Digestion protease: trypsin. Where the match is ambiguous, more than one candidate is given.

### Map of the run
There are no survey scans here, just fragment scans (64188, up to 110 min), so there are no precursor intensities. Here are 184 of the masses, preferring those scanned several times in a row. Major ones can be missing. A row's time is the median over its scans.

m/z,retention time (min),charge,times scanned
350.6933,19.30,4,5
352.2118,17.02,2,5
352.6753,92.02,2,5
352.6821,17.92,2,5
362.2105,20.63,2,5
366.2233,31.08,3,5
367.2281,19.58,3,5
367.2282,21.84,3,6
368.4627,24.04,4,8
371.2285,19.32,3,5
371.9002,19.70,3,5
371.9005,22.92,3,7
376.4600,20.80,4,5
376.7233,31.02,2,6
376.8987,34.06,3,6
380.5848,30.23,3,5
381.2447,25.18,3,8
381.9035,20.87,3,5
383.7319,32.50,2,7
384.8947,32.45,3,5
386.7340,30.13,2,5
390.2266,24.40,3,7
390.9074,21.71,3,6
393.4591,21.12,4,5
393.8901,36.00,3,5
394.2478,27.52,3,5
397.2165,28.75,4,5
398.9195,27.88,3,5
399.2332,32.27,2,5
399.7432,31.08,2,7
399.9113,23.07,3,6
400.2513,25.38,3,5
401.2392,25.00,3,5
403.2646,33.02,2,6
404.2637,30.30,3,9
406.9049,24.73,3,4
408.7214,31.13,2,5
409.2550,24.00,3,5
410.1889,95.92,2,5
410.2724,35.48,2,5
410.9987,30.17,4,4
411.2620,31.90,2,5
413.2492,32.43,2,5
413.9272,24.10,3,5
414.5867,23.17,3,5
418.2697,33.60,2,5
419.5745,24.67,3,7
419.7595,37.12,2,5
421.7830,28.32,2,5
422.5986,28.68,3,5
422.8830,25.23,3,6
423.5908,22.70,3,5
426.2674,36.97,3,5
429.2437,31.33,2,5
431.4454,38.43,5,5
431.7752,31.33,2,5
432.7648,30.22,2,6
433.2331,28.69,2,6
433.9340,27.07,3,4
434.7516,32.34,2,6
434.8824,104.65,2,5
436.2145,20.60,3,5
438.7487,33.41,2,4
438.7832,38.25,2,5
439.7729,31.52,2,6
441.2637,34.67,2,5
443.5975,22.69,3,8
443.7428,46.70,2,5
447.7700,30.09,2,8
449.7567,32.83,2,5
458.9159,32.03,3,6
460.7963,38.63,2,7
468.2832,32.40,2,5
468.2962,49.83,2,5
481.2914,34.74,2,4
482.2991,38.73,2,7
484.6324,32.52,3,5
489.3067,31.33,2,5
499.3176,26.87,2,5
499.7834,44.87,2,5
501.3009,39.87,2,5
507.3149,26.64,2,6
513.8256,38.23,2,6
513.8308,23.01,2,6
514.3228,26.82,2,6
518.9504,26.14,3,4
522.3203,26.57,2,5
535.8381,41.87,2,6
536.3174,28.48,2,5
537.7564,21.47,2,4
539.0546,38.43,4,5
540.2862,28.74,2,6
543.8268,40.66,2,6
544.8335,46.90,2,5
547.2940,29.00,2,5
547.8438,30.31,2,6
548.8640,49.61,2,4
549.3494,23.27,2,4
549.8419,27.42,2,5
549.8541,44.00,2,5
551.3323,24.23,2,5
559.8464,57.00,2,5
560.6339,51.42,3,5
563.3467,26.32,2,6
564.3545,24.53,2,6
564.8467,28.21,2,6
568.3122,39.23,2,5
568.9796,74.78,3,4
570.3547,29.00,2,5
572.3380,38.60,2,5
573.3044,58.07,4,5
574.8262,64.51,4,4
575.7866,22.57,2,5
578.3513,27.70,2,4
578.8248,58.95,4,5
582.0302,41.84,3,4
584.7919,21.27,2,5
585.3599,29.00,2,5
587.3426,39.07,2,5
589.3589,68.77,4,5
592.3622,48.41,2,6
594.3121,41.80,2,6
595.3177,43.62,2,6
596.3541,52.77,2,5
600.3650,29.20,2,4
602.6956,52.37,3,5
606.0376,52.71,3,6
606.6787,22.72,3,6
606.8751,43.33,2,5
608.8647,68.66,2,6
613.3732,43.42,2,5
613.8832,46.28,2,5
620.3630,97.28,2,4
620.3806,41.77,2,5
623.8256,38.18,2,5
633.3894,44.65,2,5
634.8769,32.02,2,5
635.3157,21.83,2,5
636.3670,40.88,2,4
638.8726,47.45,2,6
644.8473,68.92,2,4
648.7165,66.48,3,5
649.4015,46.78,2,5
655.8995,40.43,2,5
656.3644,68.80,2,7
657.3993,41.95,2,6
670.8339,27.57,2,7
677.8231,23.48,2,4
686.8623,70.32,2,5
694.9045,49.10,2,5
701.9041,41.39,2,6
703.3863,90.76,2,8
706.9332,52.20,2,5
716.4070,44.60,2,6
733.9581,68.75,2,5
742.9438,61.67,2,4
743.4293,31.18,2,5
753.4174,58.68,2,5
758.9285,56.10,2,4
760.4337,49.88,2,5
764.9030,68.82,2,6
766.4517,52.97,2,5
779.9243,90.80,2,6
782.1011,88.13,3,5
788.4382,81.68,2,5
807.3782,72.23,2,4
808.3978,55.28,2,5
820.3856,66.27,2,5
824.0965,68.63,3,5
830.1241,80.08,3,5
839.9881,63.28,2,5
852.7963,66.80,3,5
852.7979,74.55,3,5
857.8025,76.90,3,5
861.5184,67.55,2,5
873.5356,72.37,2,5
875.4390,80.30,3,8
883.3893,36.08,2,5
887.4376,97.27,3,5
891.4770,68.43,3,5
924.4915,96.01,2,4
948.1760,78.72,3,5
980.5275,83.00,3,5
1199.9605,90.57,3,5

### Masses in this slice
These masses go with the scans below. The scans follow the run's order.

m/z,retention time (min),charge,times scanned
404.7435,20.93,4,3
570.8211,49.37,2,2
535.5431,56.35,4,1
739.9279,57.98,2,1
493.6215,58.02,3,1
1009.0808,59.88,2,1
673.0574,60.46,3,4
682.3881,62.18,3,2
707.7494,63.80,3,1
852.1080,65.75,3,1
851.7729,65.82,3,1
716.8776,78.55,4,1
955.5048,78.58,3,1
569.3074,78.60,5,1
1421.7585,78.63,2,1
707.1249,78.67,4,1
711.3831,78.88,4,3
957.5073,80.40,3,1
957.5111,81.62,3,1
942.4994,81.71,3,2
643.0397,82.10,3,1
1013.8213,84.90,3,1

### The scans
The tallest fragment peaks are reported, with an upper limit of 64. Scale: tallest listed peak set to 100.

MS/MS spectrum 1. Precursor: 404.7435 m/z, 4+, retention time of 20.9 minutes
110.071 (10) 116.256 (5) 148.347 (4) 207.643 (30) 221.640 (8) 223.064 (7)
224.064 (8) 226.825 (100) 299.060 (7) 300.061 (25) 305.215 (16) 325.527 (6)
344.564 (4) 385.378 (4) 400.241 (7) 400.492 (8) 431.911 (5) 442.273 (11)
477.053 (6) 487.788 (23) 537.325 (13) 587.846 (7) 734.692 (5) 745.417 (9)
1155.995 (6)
Putative peptide: [TMTpro]-HTVHRETK[TMTpro]
ID confidence: 90%
Fragment assignments:
110.071	imm H
221.640	b1++
305.215	whole tag
325.527	y5+++
400.241	p-H2O++++
400.492	p-H2O++++ isotope
442.273	b1
487.788	y5++
537.325	y6++
587.846	y7++

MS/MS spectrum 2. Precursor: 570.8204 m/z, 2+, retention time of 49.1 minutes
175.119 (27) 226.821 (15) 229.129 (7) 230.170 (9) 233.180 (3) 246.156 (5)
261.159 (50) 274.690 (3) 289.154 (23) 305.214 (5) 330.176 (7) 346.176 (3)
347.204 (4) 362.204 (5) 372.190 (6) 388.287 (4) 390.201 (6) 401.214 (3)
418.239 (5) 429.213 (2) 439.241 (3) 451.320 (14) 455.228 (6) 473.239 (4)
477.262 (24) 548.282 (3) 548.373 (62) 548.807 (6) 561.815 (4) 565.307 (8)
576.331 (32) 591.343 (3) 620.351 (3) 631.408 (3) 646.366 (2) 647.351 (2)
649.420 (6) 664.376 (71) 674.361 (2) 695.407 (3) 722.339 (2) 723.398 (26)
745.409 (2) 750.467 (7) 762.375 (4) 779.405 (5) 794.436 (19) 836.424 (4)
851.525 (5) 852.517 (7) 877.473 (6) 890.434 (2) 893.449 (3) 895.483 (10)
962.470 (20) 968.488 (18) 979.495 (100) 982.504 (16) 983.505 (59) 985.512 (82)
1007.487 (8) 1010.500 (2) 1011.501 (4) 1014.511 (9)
Putative peptide: [TMTpro]-GDVFATAR
ID confidence: 99%
Fragment assignments:
175.119	y1
229.129	y2-NH3
246.156	y2
305.214	whole tag
330.176	y3-NH3
347.204	y3
390.201	y7++
401.214	y4-NH3
418.239	y4
477.262	b2
548.282	y5-NH3
561.815	p-H2O++
565.307	y5
576.331	b3
646.366	y6-H2O
647.351	y6-NH3
664.376	y6
695.407	a4
723.398	b4
762.375	y7-NH3
779.405	y7
794.436	b5
877.473	b6-H2O
895.483	b6

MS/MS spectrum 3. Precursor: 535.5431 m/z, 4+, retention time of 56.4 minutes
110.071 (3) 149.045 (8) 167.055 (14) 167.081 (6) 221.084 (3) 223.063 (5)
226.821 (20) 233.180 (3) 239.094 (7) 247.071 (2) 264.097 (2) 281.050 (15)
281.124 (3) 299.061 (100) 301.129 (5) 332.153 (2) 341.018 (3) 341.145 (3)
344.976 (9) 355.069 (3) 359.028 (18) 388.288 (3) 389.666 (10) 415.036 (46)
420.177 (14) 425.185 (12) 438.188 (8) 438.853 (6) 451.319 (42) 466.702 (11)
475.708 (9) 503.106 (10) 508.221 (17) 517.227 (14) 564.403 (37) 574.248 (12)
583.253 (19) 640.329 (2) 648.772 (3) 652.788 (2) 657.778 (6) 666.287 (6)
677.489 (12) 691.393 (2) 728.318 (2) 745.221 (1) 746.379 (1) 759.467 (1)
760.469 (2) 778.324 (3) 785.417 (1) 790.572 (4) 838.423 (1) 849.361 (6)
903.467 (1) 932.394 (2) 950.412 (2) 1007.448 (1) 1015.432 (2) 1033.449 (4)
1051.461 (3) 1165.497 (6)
Putative peptide: HYHPQDATTNPSLLLK[TMTpro]
ID confidence: 99%
Fragment assignments:
110.071	imm H
301.129	b2
332.153	b5++
341.145	int(PQD)
389.666	b6++
420.177	b3-H2O
425.185	b7++
438.188	b3
451.319	y1
466.702	b8-H2O++
475.708	b8++
517.227	b4-H2O
564.403	y2
574.248	b10-H2O++
583.253	b10++
666.287	b12-H2O++
677.489	y3
778.324	b6
790.572	y4
849.361	b7
932.394	b8-H2O
950.412	b8
1033.449	b9-H2O
1051.461	b9
1165.497	b10

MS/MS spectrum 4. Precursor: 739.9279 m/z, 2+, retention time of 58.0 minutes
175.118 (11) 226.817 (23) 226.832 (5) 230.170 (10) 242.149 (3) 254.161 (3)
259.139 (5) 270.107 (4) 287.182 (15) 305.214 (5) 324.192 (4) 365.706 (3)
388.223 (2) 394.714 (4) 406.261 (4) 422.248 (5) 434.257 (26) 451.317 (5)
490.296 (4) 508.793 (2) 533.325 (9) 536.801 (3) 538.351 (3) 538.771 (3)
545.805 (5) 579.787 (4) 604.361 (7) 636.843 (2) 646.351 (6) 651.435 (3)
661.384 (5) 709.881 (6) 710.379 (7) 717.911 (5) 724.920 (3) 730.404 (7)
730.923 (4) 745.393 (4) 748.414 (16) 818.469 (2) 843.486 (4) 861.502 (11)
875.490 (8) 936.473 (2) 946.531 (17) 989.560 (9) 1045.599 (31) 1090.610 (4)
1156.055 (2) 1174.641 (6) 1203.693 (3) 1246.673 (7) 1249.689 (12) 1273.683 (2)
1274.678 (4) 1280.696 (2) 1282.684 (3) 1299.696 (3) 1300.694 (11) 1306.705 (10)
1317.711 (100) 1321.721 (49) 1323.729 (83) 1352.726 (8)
Putative peptide: [TMTpro]-EVAGSIQTLTR
ID confidence: 99%
Fragment assignments:
175.118	y1
259.139	y2-NH3
305.214	whole tag
406.261	a1
434.257	b1
490.296	y4
533.325	b2
604.361	b3
661.384	b4
730.404	b5-H2O
730.923	p-H2O++
748.414	b5
818.469	y7
843.486	b6-H2O
861.502	b6
875.490	y8
946.531	y9
989.560	b7
1045.599	y10
1090.610	b8
1203.693	b9

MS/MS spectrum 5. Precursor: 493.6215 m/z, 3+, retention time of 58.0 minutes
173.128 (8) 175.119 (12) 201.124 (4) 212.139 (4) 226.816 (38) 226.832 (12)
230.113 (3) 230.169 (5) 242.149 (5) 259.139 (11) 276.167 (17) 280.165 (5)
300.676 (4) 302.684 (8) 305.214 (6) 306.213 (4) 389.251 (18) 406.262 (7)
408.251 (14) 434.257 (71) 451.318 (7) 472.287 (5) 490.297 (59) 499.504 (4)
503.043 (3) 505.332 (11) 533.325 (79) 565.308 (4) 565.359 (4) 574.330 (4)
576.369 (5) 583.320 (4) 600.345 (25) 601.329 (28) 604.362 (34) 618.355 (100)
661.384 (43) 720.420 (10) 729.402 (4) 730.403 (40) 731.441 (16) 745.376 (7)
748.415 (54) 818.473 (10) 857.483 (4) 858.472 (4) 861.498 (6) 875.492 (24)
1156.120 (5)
Same neutral mass as scan 4, in a different charge state and at about the same time. The peaks in common include that scan's b3, b4, b5, b6, y1, y4, y7 and y8.
Putative peptide: [TMTpro]-EVAGSIQTLTR
ID confidence: 99%
Fragment assignments:
173.128	int(SI-CO)
175.119	y1
201.124	int(SI)
230.113	int(QT)
242.149	int(IQ)
259.139	y2-NH3
276.167	y2
300.676	y5-H2O++
305.214	whole tag
389.251	y3
406.262	a1
434.257	b1
472.287	y4-H2O
490.297	y4
505.332	a2
533.325	b2
576.369	a3
600.345	y5-H2O
601.329	y5-NH3
604.362	b3
618.355	y5
661.384	b4
720.420	a5
730.403	b5-H2O
731.441	y6
748.415	b5
818.473	y7
857.483	y8-H2O
858.472	y8-NH3
861.498	b6
875.492	y8

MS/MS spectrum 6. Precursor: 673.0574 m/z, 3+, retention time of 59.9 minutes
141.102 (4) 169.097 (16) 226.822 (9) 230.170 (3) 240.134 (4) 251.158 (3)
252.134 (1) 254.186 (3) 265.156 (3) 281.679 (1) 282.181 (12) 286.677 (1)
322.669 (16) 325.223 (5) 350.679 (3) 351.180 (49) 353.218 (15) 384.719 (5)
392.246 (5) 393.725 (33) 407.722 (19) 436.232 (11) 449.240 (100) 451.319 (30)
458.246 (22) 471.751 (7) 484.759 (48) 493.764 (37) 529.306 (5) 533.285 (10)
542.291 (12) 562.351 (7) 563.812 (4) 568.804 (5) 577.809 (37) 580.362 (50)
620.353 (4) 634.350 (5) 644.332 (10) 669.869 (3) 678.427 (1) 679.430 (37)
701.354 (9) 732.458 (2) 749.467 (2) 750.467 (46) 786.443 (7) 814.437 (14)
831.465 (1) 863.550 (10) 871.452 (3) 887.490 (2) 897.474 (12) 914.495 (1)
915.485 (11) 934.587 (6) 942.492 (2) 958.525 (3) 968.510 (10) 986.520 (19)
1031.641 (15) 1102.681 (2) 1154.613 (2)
Putative peptide: [TMTpro]-SHDGLTAPAIAVEK[TMTpro]
ID confidence: 99%
Fragment assignments:
141.102	int(AP-CO)
169.097	int(AP)
240.134	int(APA)
265.156	b2++
281.679	y2-H2O++
282.181	int(PAI)
322.669	b3++
351.180	b4++
353.218	int(APAI)
392.246	b1
407.722	b5++
449.240	b6-H2O++
451.319	y1
458.246	b6++
484.759	b7-H2O++
493.764	b7++
529.306	b2
533.285	b8-H2O++
542.291	b8++
562.351	y2-H2O
568.804	b9-H2O++
577.809	b9++
580.362	y2
634.350	b10++
644.332	b3
669.869	b11++
679.430	y3
701.354	b4
732.458	y4-H2O
750.467	y4
786.443	a5
814.437	b5
863.550	y5
887.490	a6
897.474	b6-H2O
915.485	b6
934.587	y6
958.525	a7
968.510	b7-H2O
986.520	b7
1031.641	y7
1102.681	y8
1154.613	b9

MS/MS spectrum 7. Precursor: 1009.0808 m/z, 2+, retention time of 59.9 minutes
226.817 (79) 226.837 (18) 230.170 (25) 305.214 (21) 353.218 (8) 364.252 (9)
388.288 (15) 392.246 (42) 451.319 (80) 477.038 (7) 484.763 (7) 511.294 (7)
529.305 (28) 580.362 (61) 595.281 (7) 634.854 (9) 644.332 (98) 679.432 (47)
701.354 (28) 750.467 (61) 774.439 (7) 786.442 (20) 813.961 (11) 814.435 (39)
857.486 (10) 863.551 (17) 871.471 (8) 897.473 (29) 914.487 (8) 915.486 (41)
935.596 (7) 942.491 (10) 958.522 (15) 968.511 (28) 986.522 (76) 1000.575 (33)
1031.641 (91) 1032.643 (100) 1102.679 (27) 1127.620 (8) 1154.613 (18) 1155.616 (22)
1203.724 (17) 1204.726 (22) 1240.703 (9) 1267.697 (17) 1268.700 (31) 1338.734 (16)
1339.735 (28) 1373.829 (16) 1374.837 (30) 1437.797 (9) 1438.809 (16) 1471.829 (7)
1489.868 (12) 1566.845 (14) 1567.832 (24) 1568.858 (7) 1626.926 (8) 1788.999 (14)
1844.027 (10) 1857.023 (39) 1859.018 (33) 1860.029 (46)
The same neutral mass as scan 6, at another charge and at about the same time. Shared peaks include that scan's b9, y1, y2, y3, y4, y5, y7 and y8.
Putative peptide: [TMTpro]-SHDGLTAPAIAVEK[TMTpro]
ID confidence: 99%
Fragment assignments:
305.214	whole tag
353.218	int(APAI)
364.252	a1
392.246	b1
451.319	y1
484.763	b7-H2O++
511.294	b2-H2O
529.305	b2
580.362	y2
644.332	b3
679.432	y3
701.354	b4
750.467	y4
786.442	a5
814.435	b5
863.551	y5
897.473	b6-H2O
915.486	b6
958.522	a7
968.511	b7-H2O
986.522	b7
1000.575	p-NH3++
1031.641	y7
1032.643	y7 isotope
1102.679	y8
1154.613	b9
1155.616	b9 isotope
1203.724	y9
1204.726	y9 isotope
1267.697	b10
1338.734	b11
1373.829	y11
1437.797	b12
1471.829	y12-NH3
1566.845	b13

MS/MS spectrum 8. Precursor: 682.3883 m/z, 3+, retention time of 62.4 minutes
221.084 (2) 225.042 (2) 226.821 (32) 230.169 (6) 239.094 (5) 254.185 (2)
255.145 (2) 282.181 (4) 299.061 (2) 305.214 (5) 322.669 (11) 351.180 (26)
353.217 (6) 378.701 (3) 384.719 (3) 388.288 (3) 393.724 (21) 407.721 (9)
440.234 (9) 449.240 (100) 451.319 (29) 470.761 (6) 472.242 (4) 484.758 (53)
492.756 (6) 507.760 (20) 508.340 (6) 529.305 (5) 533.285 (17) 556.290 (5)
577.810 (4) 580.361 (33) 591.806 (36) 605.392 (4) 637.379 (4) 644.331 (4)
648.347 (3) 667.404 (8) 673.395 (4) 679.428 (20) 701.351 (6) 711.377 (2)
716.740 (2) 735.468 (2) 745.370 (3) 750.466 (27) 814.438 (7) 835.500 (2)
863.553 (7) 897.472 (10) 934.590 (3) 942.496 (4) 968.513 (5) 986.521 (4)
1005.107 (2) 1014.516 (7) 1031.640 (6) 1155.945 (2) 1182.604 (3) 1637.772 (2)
Against scan 6, the neutral mass is about 27.99 Da heavier. The peaks in common include scan 6's b5++, y1, y2, y3, y4, y5, y6 and y7. Moved by the same mass, divided by the ion's charge: that scan's b6++ to 472.242, b7 to 1014.516, b7++ to 507.760, b8++ to 556.290, b9 to 1182.604.
Putative peptide: [TMTpro]-SHDGLT[Formyl]APAIAVEK[TMTpro]
ID confidence: 85%
Fragment assignments:
282.181	int(PAI)
305.214	whole tag
322.669	b3++
351.180	b4++
353.217	int(APAI)
407.721	b5++
451.319	y1
472.242	b6++
507.760	b7++
529.305	b2
556.290	b8++
580.361	y2
591.806	b9++
644.331	b3
648.347	b10++
679.428	y3
701.351	b4
750.466	y4
814.438	b5
863.553	y5
934.590	y6
986.521	a7
1014.516	b7
1031.640	y7
1182.604	b9

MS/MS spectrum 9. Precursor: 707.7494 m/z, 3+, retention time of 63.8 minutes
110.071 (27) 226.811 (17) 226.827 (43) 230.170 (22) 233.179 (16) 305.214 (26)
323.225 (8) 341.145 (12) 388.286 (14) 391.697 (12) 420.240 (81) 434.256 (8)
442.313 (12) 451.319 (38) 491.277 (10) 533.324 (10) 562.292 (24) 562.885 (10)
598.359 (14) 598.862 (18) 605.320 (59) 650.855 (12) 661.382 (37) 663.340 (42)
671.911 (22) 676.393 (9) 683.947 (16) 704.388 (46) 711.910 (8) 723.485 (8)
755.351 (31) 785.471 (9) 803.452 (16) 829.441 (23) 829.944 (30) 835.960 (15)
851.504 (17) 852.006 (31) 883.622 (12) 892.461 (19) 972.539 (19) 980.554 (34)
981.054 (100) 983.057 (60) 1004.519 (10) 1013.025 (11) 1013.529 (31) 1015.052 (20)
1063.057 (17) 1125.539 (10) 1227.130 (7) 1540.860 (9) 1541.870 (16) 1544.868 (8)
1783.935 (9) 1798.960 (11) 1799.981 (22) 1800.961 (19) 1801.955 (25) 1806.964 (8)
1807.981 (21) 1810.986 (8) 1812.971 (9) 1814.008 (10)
Putative peptide: [TMTpro]-N[Deamidated]GYDLEQLK[TMTpro]K[TMTpro]
ID confidence: 99%
Fragment assignments:
305.214	whole tag
420.240	b1
442.313	y2++
451.319	y1
562.885	y4++
683.947	y6++
755.351	b4
835.960	b9++
851.504	y9++
852.006	y9++ isotope
883.622	y2
1125.539	b7

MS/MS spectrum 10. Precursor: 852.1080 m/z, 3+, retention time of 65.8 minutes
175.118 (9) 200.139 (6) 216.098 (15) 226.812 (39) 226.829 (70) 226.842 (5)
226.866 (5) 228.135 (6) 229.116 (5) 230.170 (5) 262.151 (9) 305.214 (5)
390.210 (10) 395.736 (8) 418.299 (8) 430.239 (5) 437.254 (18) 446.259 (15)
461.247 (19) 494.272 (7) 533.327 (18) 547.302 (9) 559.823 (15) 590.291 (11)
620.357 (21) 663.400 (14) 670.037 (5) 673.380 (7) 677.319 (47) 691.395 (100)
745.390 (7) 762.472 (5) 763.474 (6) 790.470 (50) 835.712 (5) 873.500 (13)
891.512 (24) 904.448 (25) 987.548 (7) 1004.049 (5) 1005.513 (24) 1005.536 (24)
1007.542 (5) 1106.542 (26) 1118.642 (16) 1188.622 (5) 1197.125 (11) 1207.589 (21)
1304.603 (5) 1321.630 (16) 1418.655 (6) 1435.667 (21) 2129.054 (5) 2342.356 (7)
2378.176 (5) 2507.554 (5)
Putative peptide: [TMTpro]-LDSAVTNLNNTTTNLSEAQSR via the M+1 peak
ID confidence: 99%
Fragment assignments:
175.118	y1
200.139	int(NL-CO)
216.098	int(TN)
228.135	int(NL)
262.151	y2
305.214	whole tag
390.210	y3
418.299	b1
461.247	y4
533.327	b2
590.291	y5
620.357	b3
663.400	a4
673.380	b4-H2O
677.319	y6
691.395	b4
762.472	a5
763.474	a5 isotope
790.470	b5
873.500	b6-H2O
891.512	b6
904.448	y8
987.548	b7-H2O
1106.542	y10
1118.642	b8
1207.589	y11
1304.603	y12-NH3
1321.630	y12
1418.655	y13-NH3
1435.667	y13

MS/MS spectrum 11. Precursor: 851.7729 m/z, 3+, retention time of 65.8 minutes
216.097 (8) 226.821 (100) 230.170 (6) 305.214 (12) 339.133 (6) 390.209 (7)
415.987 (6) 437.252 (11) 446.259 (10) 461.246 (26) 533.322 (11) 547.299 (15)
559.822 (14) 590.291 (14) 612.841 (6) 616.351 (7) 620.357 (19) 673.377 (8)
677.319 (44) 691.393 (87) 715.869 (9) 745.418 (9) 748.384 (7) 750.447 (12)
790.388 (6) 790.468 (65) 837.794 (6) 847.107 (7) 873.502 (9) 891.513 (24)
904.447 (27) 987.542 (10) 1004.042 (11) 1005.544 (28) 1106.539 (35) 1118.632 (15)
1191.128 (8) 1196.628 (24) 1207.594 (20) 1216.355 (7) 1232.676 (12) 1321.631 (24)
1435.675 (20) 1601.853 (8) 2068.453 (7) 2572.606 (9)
Putative peptide: [TMTpro]-LDSAVTNLNNTTTNLSEAQSR
ID confidence: 99%
Fragment assignments:
216.097	int(TN)
305.214	whole tag
390.209	y3
461.246	y4
533.322	b2
590.291	y5
620.357	b3
673.377	b4-H2O
677.319	y6
691.393	b4
790.468	b5
873.502	b6-H2O
891.513	b6
904.447	y8
987.542	b7-H2O
1005.544	b7
1106.539	y10
1118.632	b8
1207.594	y11
1232.676	b9
1321.631	y12
1435.675	y13

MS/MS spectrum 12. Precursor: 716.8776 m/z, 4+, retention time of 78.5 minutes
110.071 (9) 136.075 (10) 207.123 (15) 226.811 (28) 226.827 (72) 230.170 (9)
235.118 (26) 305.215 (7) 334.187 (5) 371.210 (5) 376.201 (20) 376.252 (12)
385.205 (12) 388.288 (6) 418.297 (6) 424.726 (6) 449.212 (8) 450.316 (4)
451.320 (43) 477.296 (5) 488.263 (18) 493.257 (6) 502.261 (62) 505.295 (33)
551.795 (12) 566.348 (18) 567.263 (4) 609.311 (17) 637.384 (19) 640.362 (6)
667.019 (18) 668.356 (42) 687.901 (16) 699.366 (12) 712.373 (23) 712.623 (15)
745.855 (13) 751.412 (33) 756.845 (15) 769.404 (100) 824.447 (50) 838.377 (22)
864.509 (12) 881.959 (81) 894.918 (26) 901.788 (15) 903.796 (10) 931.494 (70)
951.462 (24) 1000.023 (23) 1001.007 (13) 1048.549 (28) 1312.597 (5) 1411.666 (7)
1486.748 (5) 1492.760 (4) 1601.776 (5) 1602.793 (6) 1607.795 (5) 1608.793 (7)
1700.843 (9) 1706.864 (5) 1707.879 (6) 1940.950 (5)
Putative peptide: [TMTpro]-AEYTPHVDTGDYIIVLNADK[TMTpro] and a sodium ion in place of a proton (+21.982 Da), position not fixed by the fragments
ID confidence: 90%
Fragment assignments:
110.071	imm H
136.075	imm Y
207.123	int(PH-CO)
235.118	int(PH)
305.215	whole tag
334.187	int(PHV)
376.252	b1
449.212	int(PHVD)
451.320	y1
477.296	a2
493.257	b6-H2O++
502.261	b6++
505.295	b2
551.795	b7++
566.348	y2
609.311	b8++
637.384	y3
640.362	a3
667.019	y15+++
668.356	b3
699.366	y16+++
712.373	p-H2O++++
712.623	p-NH3++++
756.845	b11++
769.404	b4
824.447	y12++
838.377	b12++
864.509	y5
881.959	y13++
894.918	b13++
931.494	y14++
951.462	b14++
1000.023	y15++
1001.007	b15++
1048.549	y16++

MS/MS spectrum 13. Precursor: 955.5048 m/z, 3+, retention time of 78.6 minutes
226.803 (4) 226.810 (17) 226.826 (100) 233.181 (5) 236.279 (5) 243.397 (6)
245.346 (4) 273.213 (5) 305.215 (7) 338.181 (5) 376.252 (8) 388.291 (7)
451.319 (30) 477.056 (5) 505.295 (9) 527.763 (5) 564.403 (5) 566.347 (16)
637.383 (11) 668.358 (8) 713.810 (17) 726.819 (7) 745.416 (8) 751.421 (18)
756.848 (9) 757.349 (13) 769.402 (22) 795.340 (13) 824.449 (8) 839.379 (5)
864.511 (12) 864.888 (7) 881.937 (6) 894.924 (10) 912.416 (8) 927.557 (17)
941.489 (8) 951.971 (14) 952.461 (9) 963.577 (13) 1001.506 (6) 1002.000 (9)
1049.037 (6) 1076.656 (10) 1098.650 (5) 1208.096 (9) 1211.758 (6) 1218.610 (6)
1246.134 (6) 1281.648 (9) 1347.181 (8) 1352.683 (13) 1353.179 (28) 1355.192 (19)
The same neutral mass as scan 12, at another charge and at about the same time. The peaks in common include that scan's b4, b11++, b13++, y1, y2, y3, y5 and y12++.
Putative peptide: [TMTpro]-AEYTPHVDTGDYIIVLNADK[TMTpro] plus a sodium ion in place of a proton (+21.982 Da), site not determined
ID confidence: 90%
Fragment assignments:
305.215	whole tag
376.252	b1
451.319	y1
505.295	b2
566.347	y2
637.383	y3
668.358	b3
745.416	y10++
751.421	y4
756.848	b11++
757.349	b11++ isotope
769.402	b4
824.449	y12++
864.511	y5
894.924	b13++
963.577	y6
1076.656	y7

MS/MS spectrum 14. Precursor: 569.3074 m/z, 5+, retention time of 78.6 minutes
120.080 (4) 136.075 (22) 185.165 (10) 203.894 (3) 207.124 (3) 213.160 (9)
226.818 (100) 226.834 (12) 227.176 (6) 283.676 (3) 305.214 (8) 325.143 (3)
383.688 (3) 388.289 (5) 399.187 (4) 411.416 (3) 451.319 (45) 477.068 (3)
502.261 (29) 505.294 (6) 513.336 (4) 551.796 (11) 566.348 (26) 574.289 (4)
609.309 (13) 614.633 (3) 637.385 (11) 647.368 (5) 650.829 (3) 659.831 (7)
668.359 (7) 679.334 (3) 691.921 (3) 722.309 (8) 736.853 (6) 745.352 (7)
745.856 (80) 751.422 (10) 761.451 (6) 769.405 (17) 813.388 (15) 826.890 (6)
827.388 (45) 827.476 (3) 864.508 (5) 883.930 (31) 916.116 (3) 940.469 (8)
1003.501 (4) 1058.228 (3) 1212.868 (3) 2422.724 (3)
Relative to scan 12, this peptide measures about 21.98 Da lighter. The peaks in common include scan 12's b4, b6++, b7++, b8++, y1, y2, y3 and y5. Moved by the same mass, divided by the ion's charge: that scan's b11++ to 745.856, b12++ to 827.388, b13++ to 883.930, b14++ to 940.469.
Putative peptide: [TMTpro]-AEYTPHVDTGDYIIVLNADK[TMTpro]
ID confidence: 99%
Fragment assignments:
136.075	imm Y
185.165	int(IV-CO)
213.160	int(IV)
227.176	int(II)
283.676	y2++
305.214	whole tag
451.319	y1
502.261	b6++
505.294	b2
551.796	b7++
566.348	y2
609.309	b8++
637.385	y3
650.829	b9-H2O++
659.831	b9++
668.359	b3
679.334	b10-H2O++
736.853	b11-H2O++
745.856	b11++
751.422	y4
769.405	b4
827.388	b12++
864.508	y5
883.930	b13++
940.469	b14++

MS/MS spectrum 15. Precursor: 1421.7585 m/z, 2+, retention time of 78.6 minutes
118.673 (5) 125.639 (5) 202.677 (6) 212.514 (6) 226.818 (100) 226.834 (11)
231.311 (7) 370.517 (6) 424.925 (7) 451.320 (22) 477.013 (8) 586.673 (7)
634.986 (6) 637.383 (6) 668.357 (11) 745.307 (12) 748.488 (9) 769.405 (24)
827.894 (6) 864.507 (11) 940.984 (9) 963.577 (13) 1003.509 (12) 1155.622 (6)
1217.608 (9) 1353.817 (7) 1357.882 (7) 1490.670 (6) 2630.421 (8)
Same neutral mass as scan 14, in a different charge state and at about the same time. The peaks in common include that scan's b3, b4, y1, y3 and y5.
Putative peptide: [TMTpro]-AEYTPHVDTGDYIIVLNADK[TMTpro]
ID confidence: 90%
Fragment assignments:
451.320	y1
637.383	y3
668.357	b3
769.405	b4
864.507	y5
963.577	y6
1003.509	b6
1217.608	b8

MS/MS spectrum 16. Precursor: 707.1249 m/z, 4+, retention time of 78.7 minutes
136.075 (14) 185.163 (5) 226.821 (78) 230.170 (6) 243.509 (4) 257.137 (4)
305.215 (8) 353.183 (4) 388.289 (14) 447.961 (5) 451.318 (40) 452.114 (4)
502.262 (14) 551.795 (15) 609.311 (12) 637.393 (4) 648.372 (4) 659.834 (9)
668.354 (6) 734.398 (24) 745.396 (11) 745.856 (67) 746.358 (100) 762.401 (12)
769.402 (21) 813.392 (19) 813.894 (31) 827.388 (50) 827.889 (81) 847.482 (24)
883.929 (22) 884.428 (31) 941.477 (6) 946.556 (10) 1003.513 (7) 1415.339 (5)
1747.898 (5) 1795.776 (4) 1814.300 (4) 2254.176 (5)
Against scan 14, this peptide measures about 17.03 Da lighter. Shared peaks include that scan's b6++, b7++, b8++, b9++, b11++, b12++, b13++ and y1. Shifted by that mass: scan 14's y4 to 734.398, y5 to 847.482.
Putative peptide: [TMTpro]-AEYTPHVDTGDYIIVLN[Ammonia-loss]ADK[TMTpro]
ID confidence: 75%
Fragment assignments:
136.075	imm Y
305.215	whole tag
451.318	y1
502.262	b6++
551.795	b7++
609.311	b8++
659.834	b9++
668.354	b3
734.398	y4
745.856	b11++
746.358	b11++ isotope
769.402	b4
827.388	b12++
827.889	b12++ isotope
847.482	y5
883.929	b13++
884.428	b13++ isotope
946.556	y6
1003.513	b6

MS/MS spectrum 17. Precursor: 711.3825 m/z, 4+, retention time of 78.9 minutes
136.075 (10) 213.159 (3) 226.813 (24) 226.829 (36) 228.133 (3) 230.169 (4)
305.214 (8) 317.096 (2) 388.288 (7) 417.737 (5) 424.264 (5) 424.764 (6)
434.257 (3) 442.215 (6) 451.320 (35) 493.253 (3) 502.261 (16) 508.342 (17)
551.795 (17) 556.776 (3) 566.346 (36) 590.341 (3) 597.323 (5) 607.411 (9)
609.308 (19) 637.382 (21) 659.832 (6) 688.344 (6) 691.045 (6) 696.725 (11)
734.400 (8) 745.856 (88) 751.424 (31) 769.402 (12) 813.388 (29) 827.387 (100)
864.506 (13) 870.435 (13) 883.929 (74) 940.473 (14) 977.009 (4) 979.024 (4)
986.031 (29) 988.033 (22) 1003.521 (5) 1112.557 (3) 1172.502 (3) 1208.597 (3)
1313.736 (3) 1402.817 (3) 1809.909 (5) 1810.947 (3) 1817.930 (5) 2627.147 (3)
Same neutral mass as scan 14, at another charge and at about the same time. The peaks in common include that scan's b12++, b13++, b14++, y1, y2, y3, y4 and y5.
Putative peptide: [TMTpro]-AEYTPHVDTGDYIIVLNADK[TMTpro]
ID confidence: 99%
Fragment assignments:
136.075	imm Y
213.159	int(IV)
228.133	int(LN)
305.214	whole tag
451.320	y1
493.253	b6-H2O++
502.261	b6++
551.795	b7++
566.346	y2
609.308	b8++
637.382	y3
659.832	b9++
688.344	b10++
734.400	y4-NH3
745.856	b11++
751.424	y4
769.402	b4
827.387	b12++
864.506	y5
883.929	b13++
940.473	b14++
1003.521	b6

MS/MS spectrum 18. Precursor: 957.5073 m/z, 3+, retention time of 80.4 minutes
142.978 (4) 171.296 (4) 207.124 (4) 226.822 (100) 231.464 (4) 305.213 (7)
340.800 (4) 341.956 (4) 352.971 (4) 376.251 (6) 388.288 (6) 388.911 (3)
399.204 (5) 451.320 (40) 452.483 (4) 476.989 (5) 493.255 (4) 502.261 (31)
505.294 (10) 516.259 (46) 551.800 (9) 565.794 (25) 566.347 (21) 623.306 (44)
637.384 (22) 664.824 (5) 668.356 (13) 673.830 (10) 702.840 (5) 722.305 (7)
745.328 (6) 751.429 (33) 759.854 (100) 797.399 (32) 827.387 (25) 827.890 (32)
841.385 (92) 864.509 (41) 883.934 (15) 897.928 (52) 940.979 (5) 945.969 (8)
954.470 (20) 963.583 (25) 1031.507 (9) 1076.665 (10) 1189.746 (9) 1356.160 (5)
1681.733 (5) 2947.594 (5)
Against scan 15, this peptide measures about 28.00 Da heavier. The peaks in common include that scan's b3, y1, y3, y5 and y6. Moved by the same mass: that scan's b4 to 797.399, b6 to 1031.507.
Putative peptide: [TMTpro]-AEYT[Formyl]PHVDTGDYIIVLNADK[TMTpro]
ID confidence: 90%
Fragment assignments:
305.213	whole tag
376.251	b1
451.320	y1
505.294	b2
516.259	b6++
565.794	b7++
566.347	y2
623.306	b8++
637.384	y3
664.824	b9-H2O++
668.356	b3
673.830	b9++
751.429	y4
759.854	b11++
797.399	b4
841.385	b12++
864.509	y5
897.928	b13++
954.470	b14++
963.583	y6
1031.507	b6
1076.665	y7
1189.746	y8

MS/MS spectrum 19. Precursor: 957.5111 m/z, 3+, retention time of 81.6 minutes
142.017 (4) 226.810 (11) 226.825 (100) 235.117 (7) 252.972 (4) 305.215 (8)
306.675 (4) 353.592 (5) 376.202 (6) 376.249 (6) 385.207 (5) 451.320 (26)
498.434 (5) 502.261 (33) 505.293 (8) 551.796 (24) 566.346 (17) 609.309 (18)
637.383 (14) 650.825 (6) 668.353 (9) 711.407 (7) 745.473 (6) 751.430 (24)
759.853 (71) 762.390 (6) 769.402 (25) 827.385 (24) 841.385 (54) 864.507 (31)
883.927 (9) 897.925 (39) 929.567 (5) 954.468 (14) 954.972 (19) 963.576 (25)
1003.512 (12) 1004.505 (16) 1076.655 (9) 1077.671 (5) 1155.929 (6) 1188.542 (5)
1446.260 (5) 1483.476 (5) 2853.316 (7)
The same precursor as scan 18. A modification may sit on another residue here, which would move the fragments between the two sites. Shared peaks include scan 18's b14++, y1, y2, y3, y4, y5, y6 and y7.
Putative peptide: [TMTpro]-AEYTPHVDT[Formyl]GDYIIVLNADK[TMTpro]
ID confidence: 85%
Fragment assignments:
235.117	int(PH)
305.215	whole tag
376.249	b1
451.320	y1
502.261	b6++
505.293	b2
551.796	b7++
566.346	y2
609.309	b8++
637.383	y3
668.353	b3
751.430	y4
759.853	b11++
769.402	b4
841.385	b12++
864.507	y5
897.925	b13++
954.468	b14++
954.972	b14++ isotope
963.576	y6
1003.512	b6
1076.655	y7

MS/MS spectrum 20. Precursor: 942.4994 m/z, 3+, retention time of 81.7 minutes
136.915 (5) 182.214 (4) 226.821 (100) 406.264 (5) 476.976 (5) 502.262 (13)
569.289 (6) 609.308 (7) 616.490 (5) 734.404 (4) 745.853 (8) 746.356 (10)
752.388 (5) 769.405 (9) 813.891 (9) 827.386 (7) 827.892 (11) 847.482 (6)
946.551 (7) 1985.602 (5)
Putative peptide: [TMTpro]-AEYTPHVDTGDYIIVLN[Ammonia-loss]ADK[TMTpro]
ID confidence: 40%
Fragment assignments:
502.262	b6++
609.308	b8++
734.404	y4
745.853	b11++
746.356	b11++ isotope
769.405	b4
827.386	b12++
827.892	b12++ isotope
847.482	y5
946.551	y6

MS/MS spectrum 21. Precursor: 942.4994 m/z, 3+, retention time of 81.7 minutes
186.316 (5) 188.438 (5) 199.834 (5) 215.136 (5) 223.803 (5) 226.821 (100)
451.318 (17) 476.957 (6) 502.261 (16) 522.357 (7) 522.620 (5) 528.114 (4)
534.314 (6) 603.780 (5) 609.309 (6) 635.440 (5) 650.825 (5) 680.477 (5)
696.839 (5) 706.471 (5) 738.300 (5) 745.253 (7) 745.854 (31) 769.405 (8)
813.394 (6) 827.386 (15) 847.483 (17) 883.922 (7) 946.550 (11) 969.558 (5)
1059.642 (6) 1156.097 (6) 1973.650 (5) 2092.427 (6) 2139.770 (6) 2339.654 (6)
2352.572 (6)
Putative peptide: [TMTpro]-AEYTPHVDTGDYIIVLN[Ammonia-loss]ADK[TMTpro]
ID confidence: 35%
Fragment assignments:
451.318	y1
502.261	b6++
609.309	b8++
650.825	b9-H2O++
745.854	b11++
769.405	b4
827.386	b12++
847.483	y5
883.922	b13++
946.550	y6
1059.642	y7

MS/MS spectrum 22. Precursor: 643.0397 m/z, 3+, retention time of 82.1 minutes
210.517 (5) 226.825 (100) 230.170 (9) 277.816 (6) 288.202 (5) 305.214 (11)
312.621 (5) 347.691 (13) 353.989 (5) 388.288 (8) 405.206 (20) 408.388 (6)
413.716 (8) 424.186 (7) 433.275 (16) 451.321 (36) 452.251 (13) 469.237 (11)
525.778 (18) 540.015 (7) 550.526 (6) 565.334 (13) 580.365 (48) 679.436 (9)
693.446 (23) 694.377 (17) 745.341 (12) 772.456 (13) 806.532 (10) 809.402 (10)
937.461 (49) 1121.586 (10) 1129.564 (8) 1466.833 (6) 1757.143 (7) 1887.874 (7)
Putative peptide: [TMTpro]-M[Oxidation]LEDQLALLEK[TMTpro]
ID confidence: 80%
Other possibilities: [TMTpro]-M[Oxidation]LEDQLAILEK[TMTpro] 20%
The sequence fits with Ile and with Leu.
Fragment assignments, taking the likeliest candidate:
305.214	whole tag
451.321	y1
452.251	b1
565.334	b2
580.365	y2
693.446	y3
694.377	b3
806.532	y4
809.402	b4
937.461	b5
1121.586	b7

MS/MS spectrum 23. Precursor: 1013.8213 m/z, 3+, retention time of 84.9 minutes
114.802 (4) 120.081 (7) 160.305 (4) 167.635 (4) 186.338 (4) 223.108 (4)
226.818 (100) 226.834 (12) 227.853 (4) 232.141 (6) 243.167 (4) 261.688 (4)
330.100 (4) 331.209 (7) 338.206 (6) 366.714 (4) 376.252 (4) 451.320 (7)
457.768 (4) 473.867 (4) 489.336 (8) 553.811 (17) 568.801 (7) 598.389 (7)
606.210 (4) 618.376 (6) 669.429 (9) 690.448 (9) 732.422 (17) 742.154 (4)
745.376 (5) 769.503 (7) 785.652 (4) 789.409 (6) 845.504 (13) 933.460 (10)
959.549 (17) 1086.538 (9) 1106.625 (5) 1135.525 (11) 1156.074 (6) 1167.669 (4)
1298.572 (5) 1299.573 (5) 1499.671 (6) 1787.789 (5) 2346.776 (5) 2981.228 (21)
Putative peptide: [TMTpro]-ALEGGINFFDTANSYSDGSSEEIVGR
ID confidence: 99%
Fragment assignments:
120.081	imm F
232.141	y2
331.209	y3
376.252	b1
489.336	b2
618.376	b3
732.422	b5
789.409	y7
845.504	b6
933.460	y9
959.549	b7
1106.625	b8
1135.525	y11
1298.572	y12
1299.573	y12 isotope
1499.671	y14

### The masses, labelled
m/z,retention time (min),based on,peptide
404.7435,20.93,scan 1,[TMTpro]-HTVHRETK[TMTpro]
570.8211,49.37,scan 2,[TMTpro]-GDVFATAR
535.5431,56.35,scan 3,HYHPQDATTNPSLLLK[TMTpro]
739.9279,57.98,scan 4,[TMTpro]-EVAGSIQTLTR
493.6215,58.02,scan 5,[TMTpro]-EVAGSIQTLTR
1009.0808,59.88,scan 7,[TMTpro]-SHDGLTAPAIAVEK[TMTpro]
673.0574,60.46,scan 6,[TMTpro]-SHDGLTAPAIAVEK[TMTpro]
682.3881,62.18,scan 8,[TMTpro]-SHDGLT[Formyl]APAIAVEK[TMTpro]
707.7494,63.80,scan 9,[TMTpro]-N[Deamidated]GYDLEQLK[TMTpro]K[TMTpro]
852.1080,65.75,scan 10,[TMTpro]-LDSAVTNLNNTTTNLSEAQSR via the M+1 peak
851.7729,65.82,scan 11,[TMTpro]-LDSAVTNLNNTTTNLSEAQSR
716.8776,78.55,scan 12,[TMTpro]-AEYTPHVDTGDYIIVLNADK[TMTpro] with a sodium ion in place of a proton (+21.982 Da) (unlocalised)
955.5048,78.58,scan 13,"[TMTpro]-AEYTPHVDTGDYIIVLNADK[TMTpro] and a sodium ion in place of a proton (+21.982 Da), position not fixed by the fragments"
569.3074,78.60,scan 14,[TMTpro]-AEYTPHVDTGDYIIVLNADK[TMTpro]
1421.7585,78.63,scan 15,[TMTpro]-AEYTPHVDTGDYIIVLNADK[TMTpro]
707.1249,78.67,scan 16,[TMTpro]-AEYTPHVDTGDYIIVLN[Ammonia-loss]ADK[TMTpro] (uncertain)
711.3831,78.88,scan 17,[TMTpro]-AEYTPHVDTGDYIIVLNADK[TMTpro]
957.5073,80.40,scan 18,[TMTpro]-AEYT[Formyl]PHVDTGDYIIVLNADK[TMTpro]
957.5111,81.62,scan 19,[TMTpro]-AEYTPHVDT[Formyl]GDYIIVLNADK[TMTpro]
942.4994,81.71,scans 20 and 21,[TMTpro]-AEYTPHVDTGDYIIVLN[Ammonia-loss]ADK[TMTpro] (only a guess)
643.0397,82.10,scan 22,[TMTpro]-M[Oxidation]LEDQLALLEK[TMTpro] (I or L uncertain)
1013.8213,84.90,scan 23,[TMTpro]-ALEGGINFFDTANSYSDGSSEEIVGR